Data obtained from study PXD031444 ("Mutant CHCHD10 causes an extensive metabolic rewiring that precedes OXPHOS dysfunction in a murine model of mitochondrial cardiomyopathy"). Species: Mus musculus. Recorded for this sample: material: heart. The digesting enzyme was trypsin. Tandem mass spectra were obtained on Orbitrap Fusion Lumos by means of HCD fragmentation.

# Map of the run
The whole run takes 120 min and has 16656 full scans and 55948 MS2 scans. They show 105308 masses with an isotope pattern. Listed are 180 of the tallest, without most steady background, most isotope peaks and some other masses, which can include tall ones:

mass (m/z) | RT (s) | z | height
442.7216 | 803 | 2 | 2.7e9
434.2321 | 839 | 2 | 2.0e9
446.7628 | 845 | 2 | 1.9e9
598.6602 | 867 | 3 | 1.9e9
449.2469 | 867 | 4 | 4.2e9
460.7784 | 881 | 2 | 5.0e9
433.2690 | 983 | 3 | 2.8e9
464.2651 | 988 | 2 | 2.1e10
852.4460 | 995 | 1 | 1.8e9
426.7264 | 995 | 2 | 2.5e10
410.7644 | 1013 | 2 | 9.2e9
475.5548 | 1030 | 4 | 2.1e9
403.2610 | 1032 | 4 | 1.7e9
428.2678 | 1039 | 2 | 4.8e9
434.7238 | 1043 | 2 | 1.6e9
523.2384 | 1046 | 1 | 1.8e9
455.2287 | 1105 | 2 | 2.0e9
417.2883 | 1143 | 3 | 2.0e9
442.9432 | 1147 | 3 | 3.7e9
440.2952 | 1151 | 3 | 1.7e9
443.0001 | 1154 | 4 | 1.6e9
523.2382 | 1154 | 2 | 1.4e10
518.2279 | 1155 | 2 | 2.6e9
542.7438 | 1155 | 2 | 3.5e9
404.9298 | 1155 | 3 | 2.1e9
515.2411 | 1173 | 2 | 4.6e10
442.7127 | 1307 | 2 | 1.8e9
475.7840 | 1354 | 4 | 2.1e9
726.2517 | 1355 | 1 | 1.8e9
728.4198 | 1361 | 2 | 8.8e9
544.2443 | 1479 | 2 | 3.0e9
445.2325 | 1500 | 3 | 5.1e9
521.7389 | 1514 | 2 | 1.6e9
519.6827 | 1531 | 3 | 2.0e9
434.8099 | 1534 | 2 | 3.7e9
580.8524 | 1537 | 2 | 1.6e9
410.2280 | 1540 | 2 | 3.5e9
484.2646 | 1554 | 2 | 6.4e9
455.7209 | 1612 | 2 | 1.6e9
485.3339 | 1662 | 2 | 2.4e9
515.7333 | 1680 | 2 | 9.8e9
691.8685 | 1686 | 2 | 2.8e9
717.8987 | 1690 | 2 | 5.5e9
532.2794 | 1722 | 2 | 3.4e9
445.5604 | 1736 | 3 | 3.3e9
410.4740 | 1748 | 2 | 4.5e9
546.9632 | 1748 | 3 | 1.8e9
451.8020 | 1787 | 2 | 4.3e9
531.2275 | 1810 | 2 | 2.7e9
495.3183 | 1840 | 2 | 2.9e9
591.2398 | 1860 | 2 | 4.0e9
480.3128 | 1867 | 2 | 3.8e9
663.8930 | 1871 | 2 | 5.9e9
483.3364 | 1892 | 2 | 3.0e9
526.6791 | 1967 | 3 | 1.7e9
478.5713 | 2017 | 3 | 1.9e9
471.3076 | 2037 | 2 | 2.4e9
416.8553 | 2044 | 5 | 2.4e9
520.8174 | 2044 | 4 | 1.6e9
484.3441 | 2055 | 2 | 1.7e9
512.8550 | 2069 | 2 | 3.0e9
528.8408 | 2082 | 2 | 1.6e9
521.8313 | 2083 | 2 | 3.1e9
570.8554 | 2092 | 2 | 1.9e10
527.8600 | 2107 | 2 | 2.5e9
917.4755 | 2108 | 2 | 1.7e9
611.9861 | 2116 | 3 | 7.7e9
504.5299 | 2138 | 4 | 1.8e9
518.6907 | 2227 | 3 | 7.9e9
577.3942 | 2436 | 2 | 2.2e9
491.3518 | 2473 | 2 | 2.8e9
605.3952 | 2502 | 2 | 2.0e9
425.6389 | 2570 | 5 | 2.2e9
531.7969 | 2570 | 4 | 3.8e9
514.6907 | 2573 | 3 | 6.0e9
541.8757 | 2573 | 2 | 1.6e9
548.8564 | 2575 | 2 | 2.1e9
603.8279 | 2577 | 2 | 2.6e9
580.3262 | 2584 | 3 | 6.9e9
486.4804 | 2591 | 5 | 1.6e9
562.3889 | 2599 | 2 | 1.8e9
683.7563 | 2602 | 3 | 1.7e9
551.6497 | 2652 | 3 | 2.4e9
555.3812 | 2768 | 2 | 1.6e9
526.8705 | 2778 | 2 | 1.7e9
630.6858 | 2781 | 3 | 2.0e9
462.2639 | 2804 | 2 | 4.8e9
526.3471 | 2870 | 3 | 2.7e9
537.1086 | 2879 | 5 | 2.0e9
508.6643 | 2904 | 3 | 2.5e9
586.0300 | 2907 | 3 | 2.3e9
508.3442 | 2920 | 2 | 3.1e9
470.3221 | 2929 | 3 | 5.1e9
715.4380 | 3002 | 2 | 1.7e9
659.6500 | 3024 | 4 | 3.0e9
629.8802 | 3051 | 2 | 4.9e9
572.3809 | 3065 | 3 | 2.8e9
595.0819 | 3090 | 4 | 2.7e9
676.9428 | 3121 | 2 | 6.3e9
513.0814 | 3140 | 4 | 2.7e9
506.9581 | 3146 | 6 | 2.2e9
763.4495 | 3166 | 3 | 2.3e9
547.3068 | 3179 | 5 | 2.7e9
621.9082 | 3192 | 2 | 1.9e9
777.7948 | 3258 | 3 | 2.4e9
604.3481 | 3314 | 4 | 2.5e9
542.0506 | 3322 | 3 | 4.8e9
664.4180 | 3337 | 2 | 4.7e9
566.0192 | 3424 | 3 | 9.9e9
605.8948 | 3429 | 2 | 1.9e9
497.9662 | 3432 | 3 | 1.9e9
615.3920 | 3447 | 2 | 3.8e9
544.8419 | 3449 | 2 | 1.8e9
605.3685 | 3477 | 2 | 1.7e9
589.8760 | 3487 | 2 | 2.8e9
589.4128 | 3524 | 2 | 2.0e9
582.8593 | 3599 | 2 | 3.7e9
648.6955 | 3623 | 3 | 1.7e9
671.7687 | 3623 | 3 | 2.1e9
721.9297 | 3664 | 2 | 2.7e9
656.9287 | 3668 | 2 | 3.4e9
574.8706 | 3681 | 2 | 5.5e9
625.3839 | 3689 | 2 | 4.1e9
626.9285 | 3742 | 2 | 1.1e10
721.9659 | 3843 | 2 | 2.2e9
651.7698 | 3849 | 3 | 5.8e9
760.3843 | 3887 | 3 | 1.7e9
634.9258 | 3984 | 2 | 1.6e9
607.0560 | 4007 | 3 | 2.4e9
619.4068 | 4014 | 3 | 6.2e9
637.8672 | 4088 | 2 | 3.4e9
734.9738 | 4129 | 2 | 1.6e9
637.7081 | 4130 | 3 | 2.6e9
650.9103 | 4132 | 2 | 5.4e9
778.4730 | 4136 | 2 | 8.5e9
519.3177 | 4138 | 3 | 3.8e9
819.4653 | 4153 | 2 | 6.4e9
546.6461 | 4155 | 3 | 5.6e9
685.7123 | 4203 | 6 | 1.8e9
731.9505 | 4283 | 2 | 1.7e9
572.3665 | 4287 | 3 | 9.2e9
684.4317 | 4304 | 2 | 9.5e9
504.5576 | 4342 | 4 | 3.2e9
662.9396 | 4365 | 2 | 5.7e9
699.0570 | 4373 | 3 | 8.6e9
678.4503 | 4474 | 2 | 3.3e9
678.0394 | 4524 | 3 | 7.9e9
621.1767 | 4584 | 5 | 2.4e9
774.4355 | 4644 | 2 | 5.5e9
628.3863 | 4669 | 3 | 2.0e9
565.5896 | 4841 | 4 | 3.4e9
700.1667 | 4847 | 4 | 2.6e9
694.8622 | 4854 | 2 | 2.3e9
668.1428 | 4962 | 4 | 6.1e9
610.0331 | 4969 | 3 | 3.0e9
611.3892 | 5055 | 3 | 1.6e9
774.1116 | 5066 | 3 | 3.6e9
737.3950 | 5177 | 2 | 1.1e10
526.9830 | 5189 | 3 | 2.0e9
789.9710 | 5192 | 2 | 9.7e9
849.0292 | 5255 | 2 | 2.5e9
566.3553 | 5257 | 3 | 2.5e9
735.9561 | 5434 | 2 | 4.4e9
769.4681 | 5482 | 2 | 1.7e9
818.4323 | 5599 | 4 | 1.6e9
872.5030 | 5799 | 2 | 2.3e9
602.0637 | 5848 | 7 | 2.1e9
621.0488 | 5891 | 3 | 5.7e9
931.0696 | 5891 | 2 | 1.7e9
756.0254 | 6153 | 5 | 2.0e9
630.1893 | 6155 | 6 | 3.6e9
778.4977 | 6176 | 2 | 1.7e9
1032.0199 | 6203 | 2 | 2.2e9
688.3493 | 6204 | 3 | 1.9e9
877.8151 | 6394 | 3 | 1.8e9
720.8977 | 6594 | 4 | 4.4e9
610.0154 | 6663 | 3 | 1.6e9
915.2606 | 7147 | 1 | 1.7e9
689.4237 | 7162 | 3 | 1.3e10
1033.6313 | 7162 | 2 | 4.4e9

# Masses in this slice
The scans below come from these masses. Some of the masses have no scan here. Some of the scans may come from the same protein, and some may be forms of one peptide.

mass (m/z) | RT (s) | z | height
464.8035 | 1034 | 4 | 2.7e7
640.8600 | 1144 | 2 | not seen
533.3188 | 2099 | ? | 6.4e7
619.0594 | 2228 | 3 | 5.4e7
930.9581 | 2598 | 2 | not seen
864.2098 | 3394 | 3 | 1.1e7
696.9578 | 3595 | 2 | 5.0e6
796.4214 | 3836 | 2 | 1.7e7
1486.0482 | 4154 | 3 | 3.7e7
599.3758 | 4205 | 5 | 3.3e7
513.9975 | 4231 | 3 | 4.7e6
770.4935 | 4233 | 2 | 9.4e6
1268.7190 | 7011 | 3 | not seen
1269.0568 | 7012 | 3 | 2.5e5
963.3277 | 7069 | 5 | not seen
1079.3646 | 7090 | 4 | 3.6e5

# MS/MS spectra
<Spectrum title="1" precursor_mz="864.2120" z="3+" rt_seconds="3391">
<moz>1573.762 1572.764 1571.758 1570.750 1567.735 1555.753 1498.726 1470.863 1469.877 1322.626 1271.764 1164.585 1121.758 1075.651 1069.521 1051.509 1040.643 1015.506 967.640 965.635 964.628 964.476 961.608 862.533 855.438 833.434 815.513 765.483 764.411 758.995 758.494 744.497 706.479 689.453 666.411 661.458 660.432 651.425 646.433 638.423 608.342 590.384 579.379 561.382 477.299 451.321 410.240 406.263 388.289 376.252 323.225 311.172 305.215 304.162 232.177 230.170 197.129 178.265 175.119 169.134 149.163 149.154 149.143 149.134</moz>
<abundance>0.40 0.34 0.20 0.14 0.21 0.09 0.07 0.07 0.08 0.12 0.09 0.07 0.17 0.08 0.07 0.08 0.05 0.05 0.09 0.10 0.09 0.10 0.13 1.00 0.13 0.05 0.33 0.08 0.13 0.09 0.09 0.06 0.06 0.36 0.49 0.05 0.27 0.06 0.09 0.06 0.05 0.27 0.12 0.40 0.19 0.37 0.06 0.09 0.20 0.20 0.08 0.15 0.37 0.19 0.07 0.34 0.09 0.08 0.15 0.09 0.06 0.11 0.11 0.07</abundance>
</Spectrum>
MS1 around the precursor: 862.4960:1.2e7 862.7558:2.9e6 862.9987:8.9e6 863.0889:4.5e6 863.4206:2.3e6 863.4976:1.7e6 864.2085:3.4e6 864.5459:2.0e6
Annotation:
m/z 862.533: y5
m/z 666.411: y3
m/z 561.382: b5(2+)
m/z 305.215: tag ion
m/z 451.321: y1
m/z 689.453: b4
m/z 815.513: b10(2+)
m/z 660.432: b7(2+)
m/z 590.384: b3
m/z 376.252: b1
m/z 477.299: b2
m/z 1121.758: b5
m/z 311.172: internal PVN
m/z 961.608: y6
m/z 579.379: y2
m/z 1271.764: y9
m/z 169.134: internal PV-CO
m/z 758.995: b9(2+) 13C
m/z 197.129: internal PV
m/z 758.494: b9(2+)
m/z 765.483: y4
m/z 1469.877: y11
m/z 1075.651: y7
m/z 410.240: internal PVNV
m/z 651.425: b7-H2O(2+)
m/z 661.458: a4
m/z 608.342: internal PTPVNV
Shortlist: {"(tmtpro)-ATLVK(tmtpro)PTPVNVPVSQK(tmtpro)": "secure"}
Probably co-isolated: (tmtpro)-TGTAEMSSILEER (2+, m/z 864.45): y1 175.119, y2 304.162, b5 764.411, y7 833.434, y8 964.476, b8 1069.521, y12 1322.626

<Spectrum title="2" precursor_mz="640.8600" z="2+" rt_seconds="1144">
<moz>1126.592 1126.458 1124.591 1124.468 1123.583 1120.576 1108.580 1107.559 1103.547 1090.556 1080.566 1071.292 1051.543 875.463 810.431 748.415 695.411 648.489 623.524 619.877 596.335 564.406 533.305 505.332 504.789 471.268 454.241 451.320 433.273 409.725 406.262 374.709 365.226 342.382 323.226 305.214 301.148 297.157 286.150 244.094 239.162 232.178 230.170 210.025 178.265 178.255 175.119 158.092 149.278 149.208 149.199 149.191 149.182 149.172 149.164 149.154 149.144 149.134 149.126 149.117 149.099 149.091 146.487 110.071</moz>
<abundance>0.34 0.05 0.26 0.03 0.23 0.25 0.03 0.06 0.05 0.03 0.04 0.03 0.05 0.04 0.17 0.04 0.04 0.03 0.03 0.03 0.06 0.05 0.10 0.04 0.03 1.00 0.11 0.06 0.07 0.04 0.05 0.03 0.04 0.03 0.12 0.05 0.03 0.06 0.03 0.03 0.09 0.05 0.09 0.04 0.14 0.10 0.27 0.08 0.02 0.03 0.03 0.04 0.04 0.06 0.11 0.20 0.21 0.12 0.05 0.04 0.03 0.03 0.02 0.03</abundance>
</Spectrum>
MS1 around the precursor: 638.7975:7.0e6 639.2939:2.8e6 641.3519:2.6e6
Annotation:
m/z 175.119: y1
m/z 533.305: y5
m/z 158.092: y1-NH3
m/z 305.214: tag ion
m/z 406.262: b1
m/z 748.415: b4
m/z 505.332: b2
m/z 875.463: y8
Shortlist: {"(tmtpro)-TVNESASLR": "uncertain"}

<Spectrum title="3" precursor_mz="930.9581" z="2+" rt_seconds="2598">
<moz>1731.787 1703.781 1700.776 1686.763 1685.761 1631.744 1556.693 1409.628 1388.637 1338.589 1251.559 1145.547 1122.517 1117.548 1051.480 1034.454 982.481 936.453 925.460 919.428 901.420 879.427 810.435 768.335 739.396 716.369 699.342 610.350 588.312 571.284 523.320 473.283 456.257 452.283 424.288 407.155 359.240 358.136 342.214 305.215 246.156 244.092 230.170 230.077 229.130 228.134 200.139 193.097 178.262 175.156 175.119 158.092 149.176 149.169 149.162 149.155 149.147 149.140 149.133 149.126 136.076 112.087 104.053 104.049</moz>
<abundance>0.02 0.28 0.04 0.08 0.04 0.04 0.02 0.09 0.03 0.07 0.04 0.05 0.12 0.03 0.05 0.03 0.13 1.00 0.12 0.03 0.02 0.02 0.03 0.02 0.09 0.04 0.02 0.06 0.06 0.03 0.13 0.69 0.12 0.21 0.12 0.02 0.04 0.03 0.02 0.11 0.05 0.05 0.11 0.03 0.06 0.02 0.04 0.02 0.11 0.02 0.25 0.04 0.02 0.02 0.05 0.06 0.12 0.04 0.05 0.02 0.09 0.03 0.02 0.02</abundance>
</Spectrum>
Annotation: -
Shortlist: no confident match

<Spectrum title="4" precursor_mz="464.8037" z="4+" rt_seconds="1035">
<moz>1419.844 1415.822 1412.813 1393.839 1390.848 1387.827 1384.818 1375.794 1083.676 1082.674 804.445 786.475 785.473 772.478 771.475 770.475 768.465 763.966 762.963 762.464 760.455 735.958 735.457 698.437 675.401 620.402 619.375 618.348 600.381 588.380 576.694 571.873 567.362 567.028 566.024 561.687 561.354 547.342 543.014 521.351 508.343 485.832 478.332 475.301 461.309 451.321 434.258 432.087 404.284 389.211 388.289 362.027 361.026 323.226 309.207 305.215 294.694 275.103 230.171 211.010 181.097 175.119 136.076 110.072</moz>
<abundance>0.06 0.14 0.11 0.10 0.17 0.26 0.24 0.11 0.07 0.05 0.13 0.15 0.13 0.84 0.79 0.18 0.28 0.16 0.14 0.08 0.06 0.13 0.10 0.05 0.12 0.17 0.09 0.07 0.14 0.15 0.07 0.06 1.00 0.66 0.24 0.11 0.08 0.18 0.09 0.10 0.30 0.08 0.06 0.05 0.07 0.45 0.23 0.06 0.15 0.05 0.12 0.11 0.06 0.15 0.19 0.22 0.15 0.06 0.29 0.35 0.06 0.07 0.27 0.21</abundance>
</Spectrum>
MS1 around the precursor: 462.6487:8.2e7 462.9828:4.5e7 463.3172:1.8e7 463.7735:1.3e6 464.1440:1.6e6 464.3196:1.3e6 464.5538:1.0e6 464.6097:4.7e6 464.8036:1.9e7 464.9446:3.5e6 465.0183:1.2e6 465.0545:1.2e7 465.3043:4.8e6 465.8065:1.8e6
Annotation:
m/z 451.321: y1
m/z 305.215: tag ion
m/z 309.207: b3(2+)
m/z 620.402: y6(2+)
m/z 404.284: b1
m/z 600.381: b3-NH3
m/z 521.351: y4(2+)
m/z 485.832: y3(2+)
m/z 461.309: b2
m/z 571.873: y5(2+)
Shortlist: {"(tmtpro)-VGRPTASK(tmtpro)K(tmtpro)": "probable"}

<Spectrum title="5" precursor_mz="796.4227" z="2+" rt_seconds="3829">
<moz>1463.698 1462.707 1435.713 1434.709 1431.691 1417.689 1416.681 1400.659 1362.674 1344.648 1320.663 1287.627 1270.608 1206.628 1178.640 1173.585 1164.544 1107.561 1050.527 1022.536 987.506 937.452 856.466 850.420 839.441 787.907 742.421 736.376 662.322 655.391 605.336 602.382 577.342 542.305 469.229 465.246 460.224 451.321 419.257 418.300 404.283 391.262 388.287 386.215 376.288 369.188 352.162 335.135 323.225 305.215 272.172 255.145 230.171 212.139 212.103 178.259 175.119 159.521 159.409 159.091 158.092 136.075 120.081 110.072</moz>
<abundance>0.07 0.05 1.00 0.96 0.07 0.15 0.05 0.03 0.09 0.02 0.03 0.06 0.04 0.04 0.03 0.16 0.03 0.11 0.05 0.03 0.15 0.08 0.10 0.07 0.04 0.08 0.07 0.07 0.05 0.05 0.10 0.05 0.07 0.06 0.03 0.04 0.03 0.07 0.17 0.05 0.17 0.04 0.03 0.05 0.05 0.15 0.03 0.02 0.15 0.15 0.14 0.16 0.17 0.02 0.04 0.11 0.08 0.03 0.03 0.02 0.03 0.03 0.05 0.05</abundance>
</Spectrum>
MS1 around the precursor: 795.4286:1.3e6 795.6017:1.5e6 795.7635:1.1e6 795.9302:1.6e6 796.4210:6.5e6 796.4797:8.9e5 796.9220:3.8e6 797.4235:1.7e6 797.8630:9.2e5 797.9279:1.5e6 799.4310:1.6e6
Annotation:
m/z 419.257: b1
m/z 1173.585: y10
m/z 255.145: y2-NH3
m/z 305.215: tag ion
m/z 987.506: y9
m/z 369.188: y3-NH3
m/z 272.172: y2
m/z 1107.561: b7
m/z 856.466: y8
m/z 605.336: b2
m/z 937.452: b5
m/z 175.119: y1
m/z 787.907: parent-NH3(2+)
m/z 736.376: b3
m/z 577.342: a2
m/z 742.421: y7
m/z 850.420: b4
m/z 542.305: y5
m/z 655.391: y6
m/z 386.215: y3
m/z 839.441: y8-NH3
m/z 1206.628: b8
m/z 391.262: a1
m/z 1320.663: b9
m/z 158.092: y1-NH3
m/z 1178.640: a8
m/z 159.091: W immonium
Shortlist: {"(tmtpro)-NWMNSLGVNPR": "secure"}

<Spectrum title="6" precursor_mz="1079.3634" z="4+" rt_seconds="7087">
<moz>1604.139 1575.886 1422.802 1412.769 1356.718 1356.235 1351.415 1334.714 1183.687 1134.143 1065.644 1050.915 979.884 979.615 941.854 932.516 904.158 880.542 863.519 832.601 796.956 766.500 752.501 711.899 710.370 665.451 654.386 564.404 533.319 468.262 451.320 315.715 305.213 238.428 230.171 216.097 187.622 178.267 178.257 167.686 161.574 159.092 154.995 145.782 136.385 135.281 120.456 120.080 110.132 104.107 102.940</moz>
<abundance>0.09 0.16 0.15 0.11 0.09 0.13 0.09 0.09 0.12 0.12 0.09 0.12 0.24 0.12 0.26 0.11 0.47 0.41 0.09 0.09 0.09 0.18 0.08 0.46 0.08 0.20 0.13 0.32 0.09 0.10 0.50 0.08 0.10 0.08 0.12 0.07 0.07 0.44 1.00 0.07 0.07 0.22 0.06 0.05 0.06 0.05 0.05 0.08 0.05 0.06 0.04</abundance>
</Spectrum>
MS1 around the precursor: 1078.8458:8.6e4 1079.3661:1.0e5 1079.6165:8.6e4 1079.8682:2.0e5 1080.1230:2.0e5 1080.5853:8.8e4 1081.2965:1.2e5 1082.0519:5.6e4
Annotation:
m/z 451.320: y1
m/z 904.158: b19(3+)
m/z 711.899: b9(2+)
m/z 880.542: y5
m/z 564.404: y2
m/z 941.854: b20(3+)
m/z 159.092: W immonium
m/z 665.451: y3
m/z 766.500: y4
m/z 1422.802: b9
m/z 654.386: b8(2+)
m/z 1134.143: b15(2+)
m/z 979.615: y6
m/z 1183.687: b16(2+)
m/z 305.213: tag ion
m/z 468.262: b5-NH3(2+)
m/z 863.519: y5-NH3
m/z 796.956: b11(2+)
m/z 1065.644: b6
m/z 533.319: b6(2+)
m/z 216.097: internal NT
Shortlist: {"(tmtpro)-RYTLNILEDIGGGQK(tmtpro)VNDDIIVNWVNTTLK(tmtpro)": "probable"}

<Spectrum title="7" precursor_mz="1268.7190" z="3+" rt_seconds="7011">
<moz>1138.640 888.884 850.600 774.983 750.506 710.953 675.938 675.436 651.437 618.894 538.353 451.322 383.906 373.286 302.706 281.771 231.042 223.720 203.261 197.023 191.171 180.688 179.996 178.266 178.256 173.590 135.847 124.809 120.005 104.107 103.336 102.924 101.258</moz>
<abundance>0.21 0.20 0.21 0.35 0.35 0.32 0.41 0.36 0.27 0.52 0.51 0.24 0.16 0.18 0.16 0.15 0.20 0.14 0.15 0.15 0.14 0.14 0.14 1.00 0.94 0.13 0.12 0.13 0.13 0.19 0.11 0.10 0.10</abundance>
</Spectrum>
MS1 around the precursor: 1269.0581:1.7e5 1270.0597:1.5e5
Annotation:
m/z 618.894: b6(2+)
m/z 538.353: y2
m/z 675.938: b7(2+) 13C
m/z 675.436: b7(2+)
m/z 750.506: y4
m/z 774.983: b10(2+)
m/z 710.953: b8(2+)
m/z 651.437: y3
m/z 451.322: y1
m/z 1138.640: y7
m/z 850.600: b2
Shortlist: {"(tmtpro)-K(tmtpro)LVSEAIAAGIFNDLGSGSNIDLC(cam)VISK(tmtpro)": "probable"}

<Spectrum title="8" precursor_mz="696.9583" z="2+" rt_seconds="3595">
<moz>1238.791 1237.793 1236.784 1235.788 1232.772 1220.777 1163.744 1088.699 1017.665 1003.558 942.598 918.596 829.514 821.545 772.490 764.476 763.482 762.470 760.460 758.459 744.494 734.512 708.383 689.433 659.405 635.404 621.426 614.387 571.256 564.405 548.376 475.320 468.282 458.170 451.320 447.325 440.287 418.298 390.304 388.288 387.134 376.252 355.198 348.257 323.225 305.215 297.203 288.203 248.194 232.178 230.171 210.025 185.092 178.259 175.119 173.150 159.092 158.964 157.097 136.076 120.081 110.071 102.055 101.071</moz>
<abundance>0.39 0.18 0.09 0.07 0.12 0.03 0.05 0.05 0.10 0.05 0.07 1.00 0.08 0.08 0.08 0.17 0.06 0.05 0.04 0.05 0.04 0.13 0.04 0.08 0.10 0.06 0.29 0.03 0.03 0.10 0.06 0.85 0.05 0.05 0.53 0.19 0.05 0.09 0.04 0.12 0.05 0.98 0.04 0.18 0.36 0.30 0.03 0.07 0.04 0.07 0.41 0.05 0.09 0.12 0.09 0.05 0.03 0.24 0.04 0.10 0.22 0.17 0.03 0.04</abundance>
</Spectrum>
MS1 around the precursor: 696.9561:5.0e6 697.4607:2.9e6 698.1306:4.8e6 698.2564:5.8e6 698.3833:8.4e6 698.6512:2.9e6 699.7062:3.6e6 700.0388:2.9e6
Annotation:
m/z 918.596: y6
m/z 475.320: b2
m/z 451.320: y1
m/z 305.215: tag ion
m/z 621.426: y3
m/z 447.325: a2
m/z 734.512: y4
m/z 659.405: b4
m/z 564.405: y2
m/z 772.490: b5
m/z 821.545: y5
m/z 829.514: b6
m/z 942.598: b7
m/z 468.282: internal PSLGI
m/z 744.494: a5
m/z 355.198: internal PSLG
Shortlist: {"(tmtpro)-GIPSLGIK(tmtpro)": "secure"}

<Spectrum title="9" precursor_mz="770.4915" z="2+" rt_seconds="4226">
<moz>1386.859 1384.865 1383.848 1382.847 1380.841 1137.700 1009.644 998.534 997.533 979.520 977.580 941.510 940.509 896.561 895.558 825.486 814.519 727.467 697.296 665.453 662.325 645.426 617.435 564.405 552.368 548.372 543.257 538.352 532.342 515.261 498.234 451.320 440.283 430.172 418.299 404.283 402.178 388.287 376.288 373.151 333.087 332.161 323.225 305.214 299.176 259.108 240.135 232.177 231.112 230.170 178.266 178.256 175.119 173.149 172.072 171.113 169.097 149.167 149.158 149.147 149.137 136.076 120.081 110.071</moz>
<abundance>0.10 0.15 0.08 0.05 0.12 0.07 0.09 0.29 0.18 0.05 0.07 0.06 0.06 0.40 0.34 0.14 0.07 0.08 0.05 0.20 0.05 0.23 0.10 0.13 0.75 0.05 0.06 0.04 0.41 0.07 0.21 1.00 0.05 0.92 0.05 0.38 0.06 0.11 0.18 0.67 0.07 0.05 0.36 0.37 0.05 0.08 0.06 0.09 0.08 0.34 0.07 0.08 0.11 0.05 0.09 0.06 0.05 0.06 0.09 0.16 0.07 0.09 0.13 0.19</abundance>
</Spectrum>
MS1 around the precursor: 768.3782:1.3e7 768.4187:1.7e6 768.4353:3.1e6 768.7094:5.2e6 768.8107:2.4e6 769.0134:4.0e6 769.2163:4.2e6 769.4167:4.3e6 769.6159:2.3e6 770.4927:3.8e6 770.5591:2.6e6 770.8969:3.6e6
Annotation:
m/z 451.320: y1
m/z 532.342: b2
m/z 404.283: b1
m/z 305.214: tag ion
m/z 895.558: y5
m/z 645.426: b3
m/z 376.288: a1
m/z 564.405: y2
m/z 617.435: a3
m/z 136.076: Y immonium
m/z 727.467: y3
m/z 332.161: internal PAY
Shortlist: {"(tmtpro)-VQLPAYLK(tmtpro)": "secure"}

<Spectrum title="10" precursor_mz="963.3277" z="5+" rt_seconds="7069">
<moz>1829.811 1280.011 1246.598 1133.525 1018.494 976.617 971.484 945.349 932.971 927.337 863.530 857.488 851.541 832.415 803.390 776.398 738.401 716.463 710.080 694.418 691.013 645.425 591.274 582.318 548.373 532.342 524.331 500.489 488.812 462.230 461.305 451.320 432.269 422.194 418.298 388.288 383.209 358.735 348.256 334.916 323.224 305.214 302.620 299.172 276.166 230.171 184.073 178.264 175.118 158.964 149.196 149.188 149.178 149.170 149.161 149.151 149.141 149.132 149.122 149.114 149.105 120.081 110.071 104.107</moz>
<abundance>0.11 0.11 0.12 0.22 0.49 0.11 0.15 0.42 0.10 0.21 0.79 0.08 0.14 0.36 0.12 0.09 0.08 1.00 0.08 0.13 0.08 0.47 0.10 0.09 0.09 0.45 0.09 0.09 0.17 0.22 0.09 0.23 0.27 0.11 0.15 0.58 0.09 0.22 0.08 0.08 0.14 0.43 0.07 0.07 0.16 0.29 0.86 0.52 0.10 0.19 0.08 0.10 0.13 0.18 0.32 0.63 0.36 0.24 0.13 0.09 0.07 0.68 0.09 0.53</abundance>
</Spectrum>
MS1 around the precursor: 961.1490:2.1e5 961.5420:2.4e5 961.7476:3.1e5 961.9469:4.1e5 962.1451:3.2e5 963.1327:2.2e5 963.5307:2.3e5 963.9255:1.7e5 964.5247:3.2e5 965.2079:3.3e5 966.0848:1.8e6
Annotation:
m/z 716.463: b4
m/z 863.530: b5
m/z 120.081: F immonium
m/z 1018.494: y9
m/z 645.425: b3
m/z 532.342: b2
m/z 305.214: tag ion
m/z 832.415: y8
m/z 1133.525: y10
m/z 462.230: y4
m/z 276.166: y2
m/z 418.298: b1
m/z 851.541: internal PALHK(tmtpro)
m/z 694.418: internal FNK(tmtpro)
m/z 1246.598: y11
m/z 976.617: b6
m/z 1829.811: y16
m/z 175.118: y1
m/z 591.274: y5
m/z 110.071: H immonium
m/z 857.488: internal FNK(tmtpro)Y
m/z 299.172: internal NLA
Shortlist: {"(tmtpro)-LNLAFIAN(deam)LFNK(tmtpro)YPALHK(tmtpro)PENQDIDWGALEGETR selected as M+1": "uncertain", "(tmtpro)-LNLAFIANLFN(deam)K(tmtpro)YPALHK(tmtpro)PENQDIDWGALEGETR selected as M+1": "outside chance", "(tmtpro)-LNLAFIANLFNK(tmtpro)YPALHK(tmtpro)PEN(deam)QDIDWGALEGETR selected as M+1": "outside chance", "(tmtpro)-LNLAFIANLFNK(tmtpro)YPALHK(tmtpro)PENQDIDWGALEGETR selected as M+2": "outside chance"}

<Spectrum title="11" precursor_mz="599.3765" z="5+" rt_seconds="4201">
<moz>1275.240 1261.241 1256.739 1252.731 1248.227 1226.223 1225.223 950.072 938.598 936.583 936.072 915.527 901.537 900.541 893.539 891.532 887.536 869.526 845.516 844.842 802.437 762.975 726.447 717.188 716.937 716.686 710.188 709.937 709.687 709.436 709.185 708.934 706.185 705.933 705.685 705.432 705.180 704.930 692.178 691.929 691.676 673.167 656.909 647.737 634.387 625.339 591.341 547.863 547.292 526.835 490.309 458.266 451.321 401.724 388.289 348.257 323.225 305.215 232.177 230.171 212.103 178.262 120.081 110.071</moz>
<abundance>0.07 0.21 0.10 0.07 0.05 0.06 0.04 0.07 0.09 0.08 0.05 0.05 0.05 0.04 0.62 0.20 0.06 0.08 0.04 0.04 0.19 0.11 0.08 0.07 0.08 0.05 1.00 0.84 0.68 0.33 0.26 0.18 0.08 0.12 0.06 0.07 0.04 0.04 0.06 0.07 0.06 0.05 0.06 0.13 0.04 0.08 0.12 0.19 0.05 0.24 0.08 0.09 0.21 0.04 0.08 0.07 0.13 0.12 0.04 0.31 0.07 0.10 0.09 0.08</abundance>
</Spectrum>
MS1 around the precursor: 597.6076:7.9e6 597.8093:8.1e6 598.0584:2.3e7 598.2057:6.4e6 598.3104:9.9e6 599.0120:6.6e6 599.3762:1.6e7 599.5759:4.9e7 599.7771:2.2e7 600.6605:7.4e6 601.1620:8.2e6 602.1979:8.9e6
Annotation:
m/z 526.835: b4(2+)
m/z 451.321: y1
m/z 891.532: b10-H2O(2+)
m/z 547.863: y4(2+)
m/z 647.737: y11(3+)
m/z 305.215: tag ion
m/z 705.933: y7-NH3(2+)
m/z 762.975: y8(2+)
m/z 120.081: F immonium
m/z 726.447: b7-NH3(2+)
m/z 490.309: b7(3+)
m/z 950.072: b11(2+)
m/z 656.909: b6(2+)
m/z 900.541: b10(2+)
Shortlist: {"(tmtpro)-SK(tmtpro)LDFLRPFSVPNK(tmtpro)K(tmtpro)": "probable"}

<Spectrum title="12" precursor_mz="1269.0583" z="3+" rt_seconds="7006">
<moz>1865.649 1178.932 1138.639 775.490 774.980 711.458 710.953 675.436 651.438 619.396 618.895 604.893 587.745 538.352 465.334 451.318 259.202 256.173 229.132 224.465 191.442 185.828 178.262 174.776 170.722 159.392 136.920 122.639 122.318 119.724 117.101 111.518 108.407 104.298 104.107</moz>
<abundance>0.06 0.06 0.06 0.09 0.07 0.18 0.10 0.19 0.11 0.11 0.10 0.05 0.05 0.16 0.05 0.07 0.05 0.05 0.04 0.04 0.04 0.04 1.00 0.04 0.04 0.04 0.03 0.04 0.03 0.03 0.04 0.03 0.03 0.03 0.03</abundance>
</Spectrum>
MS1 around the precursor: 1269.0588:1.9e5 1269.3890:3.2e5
Annotation:
m/z 675.436: b7(2+)
m/z 711.458: b8(2+) 13C
m/z 538.352: y2
m/z 619.396: b6(2+) 13C
m/z 651.438: y3
m/z 710.953: b8(2+)
m/z 618.895: b6(2+)
m/z 451.318: y1
m/z 774.980: b10(2+)
m/z 1138.639: y7
Shortlist: {"(tmtpro)-K(tmtpro)LVSEAIAAGIFNDLGSGSNIDLC(cam)VISK(tmtpro) selected as M+1": "probable"}

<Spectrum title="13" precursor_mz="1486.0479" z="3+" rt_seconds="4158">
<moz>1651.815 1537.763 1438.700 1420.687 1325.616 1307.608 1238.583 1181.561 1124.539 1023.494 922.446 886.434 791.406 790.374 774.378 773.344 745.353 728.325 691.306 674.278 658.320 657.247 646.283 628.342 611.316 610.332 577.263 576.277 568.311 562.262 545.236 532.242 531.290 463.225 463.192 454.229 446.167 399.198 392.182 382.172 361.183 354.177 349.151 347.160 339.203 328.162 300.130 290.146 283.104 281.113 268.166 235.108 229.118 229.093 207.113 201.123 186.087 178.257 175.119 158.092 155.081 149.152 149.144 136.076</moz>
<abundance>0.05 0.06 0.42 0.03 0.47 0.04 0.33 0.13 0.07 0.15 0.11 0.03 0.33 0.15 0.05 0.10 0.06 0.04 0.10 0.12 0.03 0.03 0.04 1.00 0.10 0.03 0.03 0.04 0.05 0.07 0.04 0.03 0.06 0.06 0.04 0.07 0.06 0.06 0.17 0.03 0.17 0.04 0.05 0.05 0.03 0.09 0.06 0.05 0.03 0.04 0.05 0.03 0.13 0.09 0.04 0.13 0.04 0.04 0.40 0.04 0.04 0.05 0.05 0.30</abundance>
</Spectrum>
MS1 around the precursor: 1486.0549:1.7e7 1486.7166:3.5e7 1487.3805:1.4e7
Annotation: -
Shortlist: unassigned

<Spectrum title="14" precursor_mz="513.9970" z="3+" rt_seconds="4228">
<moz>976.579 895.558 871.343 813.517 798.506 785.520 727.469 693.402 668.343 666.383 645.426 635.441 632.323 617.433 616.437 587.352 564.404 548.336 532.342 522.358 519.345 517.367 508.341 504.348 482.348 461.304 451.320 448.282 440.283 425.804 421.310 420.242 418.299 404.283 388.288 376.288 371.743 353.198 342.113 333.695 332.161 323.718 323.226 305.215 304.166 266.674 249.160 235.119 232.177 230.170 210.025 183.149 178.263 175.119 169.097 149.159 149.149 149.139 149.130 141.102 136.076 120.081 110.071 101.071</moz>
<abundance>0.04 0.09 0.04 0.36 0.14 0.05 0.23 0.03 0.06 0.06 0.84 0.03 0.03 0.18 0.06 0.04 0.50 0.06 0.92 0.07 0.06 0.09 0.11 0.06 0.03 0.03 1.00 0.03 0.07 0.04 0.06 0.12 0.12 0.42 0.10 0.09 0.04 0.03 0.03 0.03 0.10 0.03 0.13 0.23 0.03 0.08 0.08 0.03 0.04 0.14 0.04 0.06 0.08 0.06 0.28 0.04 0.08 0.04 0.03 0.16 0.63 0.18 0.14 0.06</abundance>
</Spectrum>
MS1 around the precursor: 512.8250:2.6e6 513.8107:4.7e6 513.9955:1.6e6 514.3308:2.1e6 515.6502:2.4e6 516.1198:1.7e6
Same neutral mass as scan 9, in a different charge state and at about the same time. Shared peaks include that scan's b1, b2, b3, y1, y2, y3 and y5.
Annotation:
m/z 451.320: y1
m/z 532.342: b2
m/z 645.426: b3
m/z 136.076: Y immonium
m/z 564.404: y2
m/z 404.283: b1
m/z 813.517: b5
m/z 169.097: internal PA
m/z 305.215: tag ion
m/z 727.469: y3
m/z 617.433: a3
m/z 141.102: internal PA-CO
m/z 798.506: y4
m/z 332.161: internal PAY
m/z 895.558: y5
m/z 376.288: a1
m/z 101.071: Q immonium
m/z 504.348: a2
m/z 785.520: a5
m/z 976.579: b6
m/z 448.282: y5(2+)
Shortlist: {"(tmtpro)-VQLPAYLK(tmtpro)": "secure"}

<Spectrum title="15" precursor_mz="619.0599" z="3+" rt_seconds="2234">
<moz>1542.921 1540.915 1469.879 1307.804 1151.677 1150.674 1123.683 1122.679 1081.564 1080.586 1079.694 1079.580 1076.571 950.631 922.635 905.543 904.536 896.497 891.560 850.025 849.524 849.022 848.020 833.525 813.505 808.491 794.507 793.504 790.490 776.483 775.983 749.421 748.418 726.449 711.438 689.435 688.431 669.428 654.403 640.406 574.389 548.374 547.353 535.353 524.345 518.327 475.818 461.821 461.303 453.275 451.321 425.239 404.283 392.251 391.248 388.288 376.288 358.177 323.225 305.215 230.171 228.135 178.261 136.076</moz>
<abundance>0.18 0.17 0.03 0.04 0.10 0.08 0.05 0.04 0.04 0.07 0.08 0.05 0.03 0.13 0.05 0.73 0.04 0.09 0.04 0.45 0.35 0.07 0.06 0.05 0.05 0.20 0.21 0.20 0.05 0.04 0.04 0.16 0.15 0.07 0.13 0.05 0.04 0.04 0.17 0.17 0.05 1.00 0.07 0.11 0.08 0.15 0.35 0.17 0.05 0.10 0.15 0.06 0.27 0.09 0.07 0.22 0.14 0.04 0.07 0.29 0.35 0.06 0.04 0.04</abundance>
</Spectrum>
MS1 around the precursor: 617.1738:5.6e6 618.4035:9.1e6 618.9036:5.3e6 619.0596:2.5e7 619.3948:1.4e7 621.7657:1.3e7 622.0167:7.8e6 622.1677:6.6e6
Annotation:
m/z 548.374: y2
m/z 905.543: y5
m/z 475.818: b3(2+)
m/z 305.215: tag ion
m/z 404.283: b1
m/z 808.491: y4
m/z 654.403: b6(2+)
m/z 518.327: b2
m/z 451.321: y1
m/z 376.288: a1
m/z 711.438: y3
m/z 950.631: b3
m/z 453.275: y5(2+)
m/z 524.345: b4(2+)
m/z 547.353: internal NK(tmtpro)
m/z 726.449: y7(2+)
m/z 922.635: a3
m/z 136.076: Y immonium
m/z 1307.804: b6
m/z 358.177: internal PPY
m/z 669.428: y6(2+)
Shortlist: {"(tmtpro)-VNK(tmtpro)PPYPK(tmtpro)": "secure"}

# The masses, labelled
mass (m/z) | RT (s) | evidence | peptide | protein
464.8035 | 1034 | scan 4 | (tmtpro)-VGRPTASK(tmtpro)K(tmtpro) | Nucks1
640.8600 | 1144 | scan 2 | (tmtpro)-TVNESASLR (uncertain) | Insr, if the peptide is right
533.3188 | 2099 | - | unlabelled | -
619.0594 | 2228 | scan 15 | (tmtpro)-VNK(tmtpro)PPYPK(tmtpro) | Lcp1 (or a close relative)
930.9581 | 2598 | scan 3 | unlabelled | -
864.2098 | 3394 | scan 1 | (tmtpro)-ATLVK(tmtpro)PTPVNVPVSQK(tmtpro) | Pdcd6ip
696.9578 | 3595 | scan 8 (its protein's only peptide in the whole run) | (tmtpro)-GIPSLGIK(tmtpro) | Ubxn8 (rests on one peptide)
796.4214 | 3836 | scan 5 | (tmtpro)-NWMNSLGVNPR | Lcp1
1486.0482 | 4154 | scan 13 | unlabelled | -
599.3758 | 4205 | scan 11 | (tmtpro)-SK(tmtpro)LDFLRPFSVPNK(tmtpro)K(tmtpro) | Psmb7
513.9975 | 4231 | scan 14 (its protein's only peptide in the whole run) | (tmtpro)-VQLPAYLK(tmtpro) | Cisd2 (rests on one peptide)
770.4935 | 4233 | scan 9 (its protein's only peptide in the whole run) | (tmtpro)-VQLPAYLK(tmtpro) | Cisd2 (rests on one peptide)
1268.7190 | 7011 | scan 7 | (tmtpro)-K(tmtpro)LVSEAIAAGIFNDLGSGSNIDLC(cam)VISK(tmtpro) | Psmb7
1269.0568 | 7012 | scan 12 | (tmtpro)-K(tmtpro)LVSEAIAAGIFNDLGSGSNIDLC(cam)VISK(tmtpro) selected as M+1 | Psmb7
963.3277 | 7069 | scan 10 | (tmtpro)-LNLAFIAN(deam)LFNK(tmtpro)YPALHK(tmtpro)PENQDIDWGALEGETR selected as M+1 (uncertain) | Lcp1
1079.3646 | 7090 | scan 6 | (tmtpro)-RYTLNILEDIGGGQK(tmtpro)VNDDIIVNWVNTTLK(tmtpro) | Lcp1

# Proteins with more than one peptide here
- Scans 5, 6, 10 and 15: 4 peptides of Plastin-2 (Lcp1, Q61233). These scans cover residues 362-395, 402-412, 442-449 and 501-530 of its 627 residues. 1 of the peptides could also come from a close relative.
- Scans 7, 11 and 12: 2 peptides of Proteasome subunit beta type-7 (Psmb7, P70195). These scans cover residues 196-238 of its 277 residues.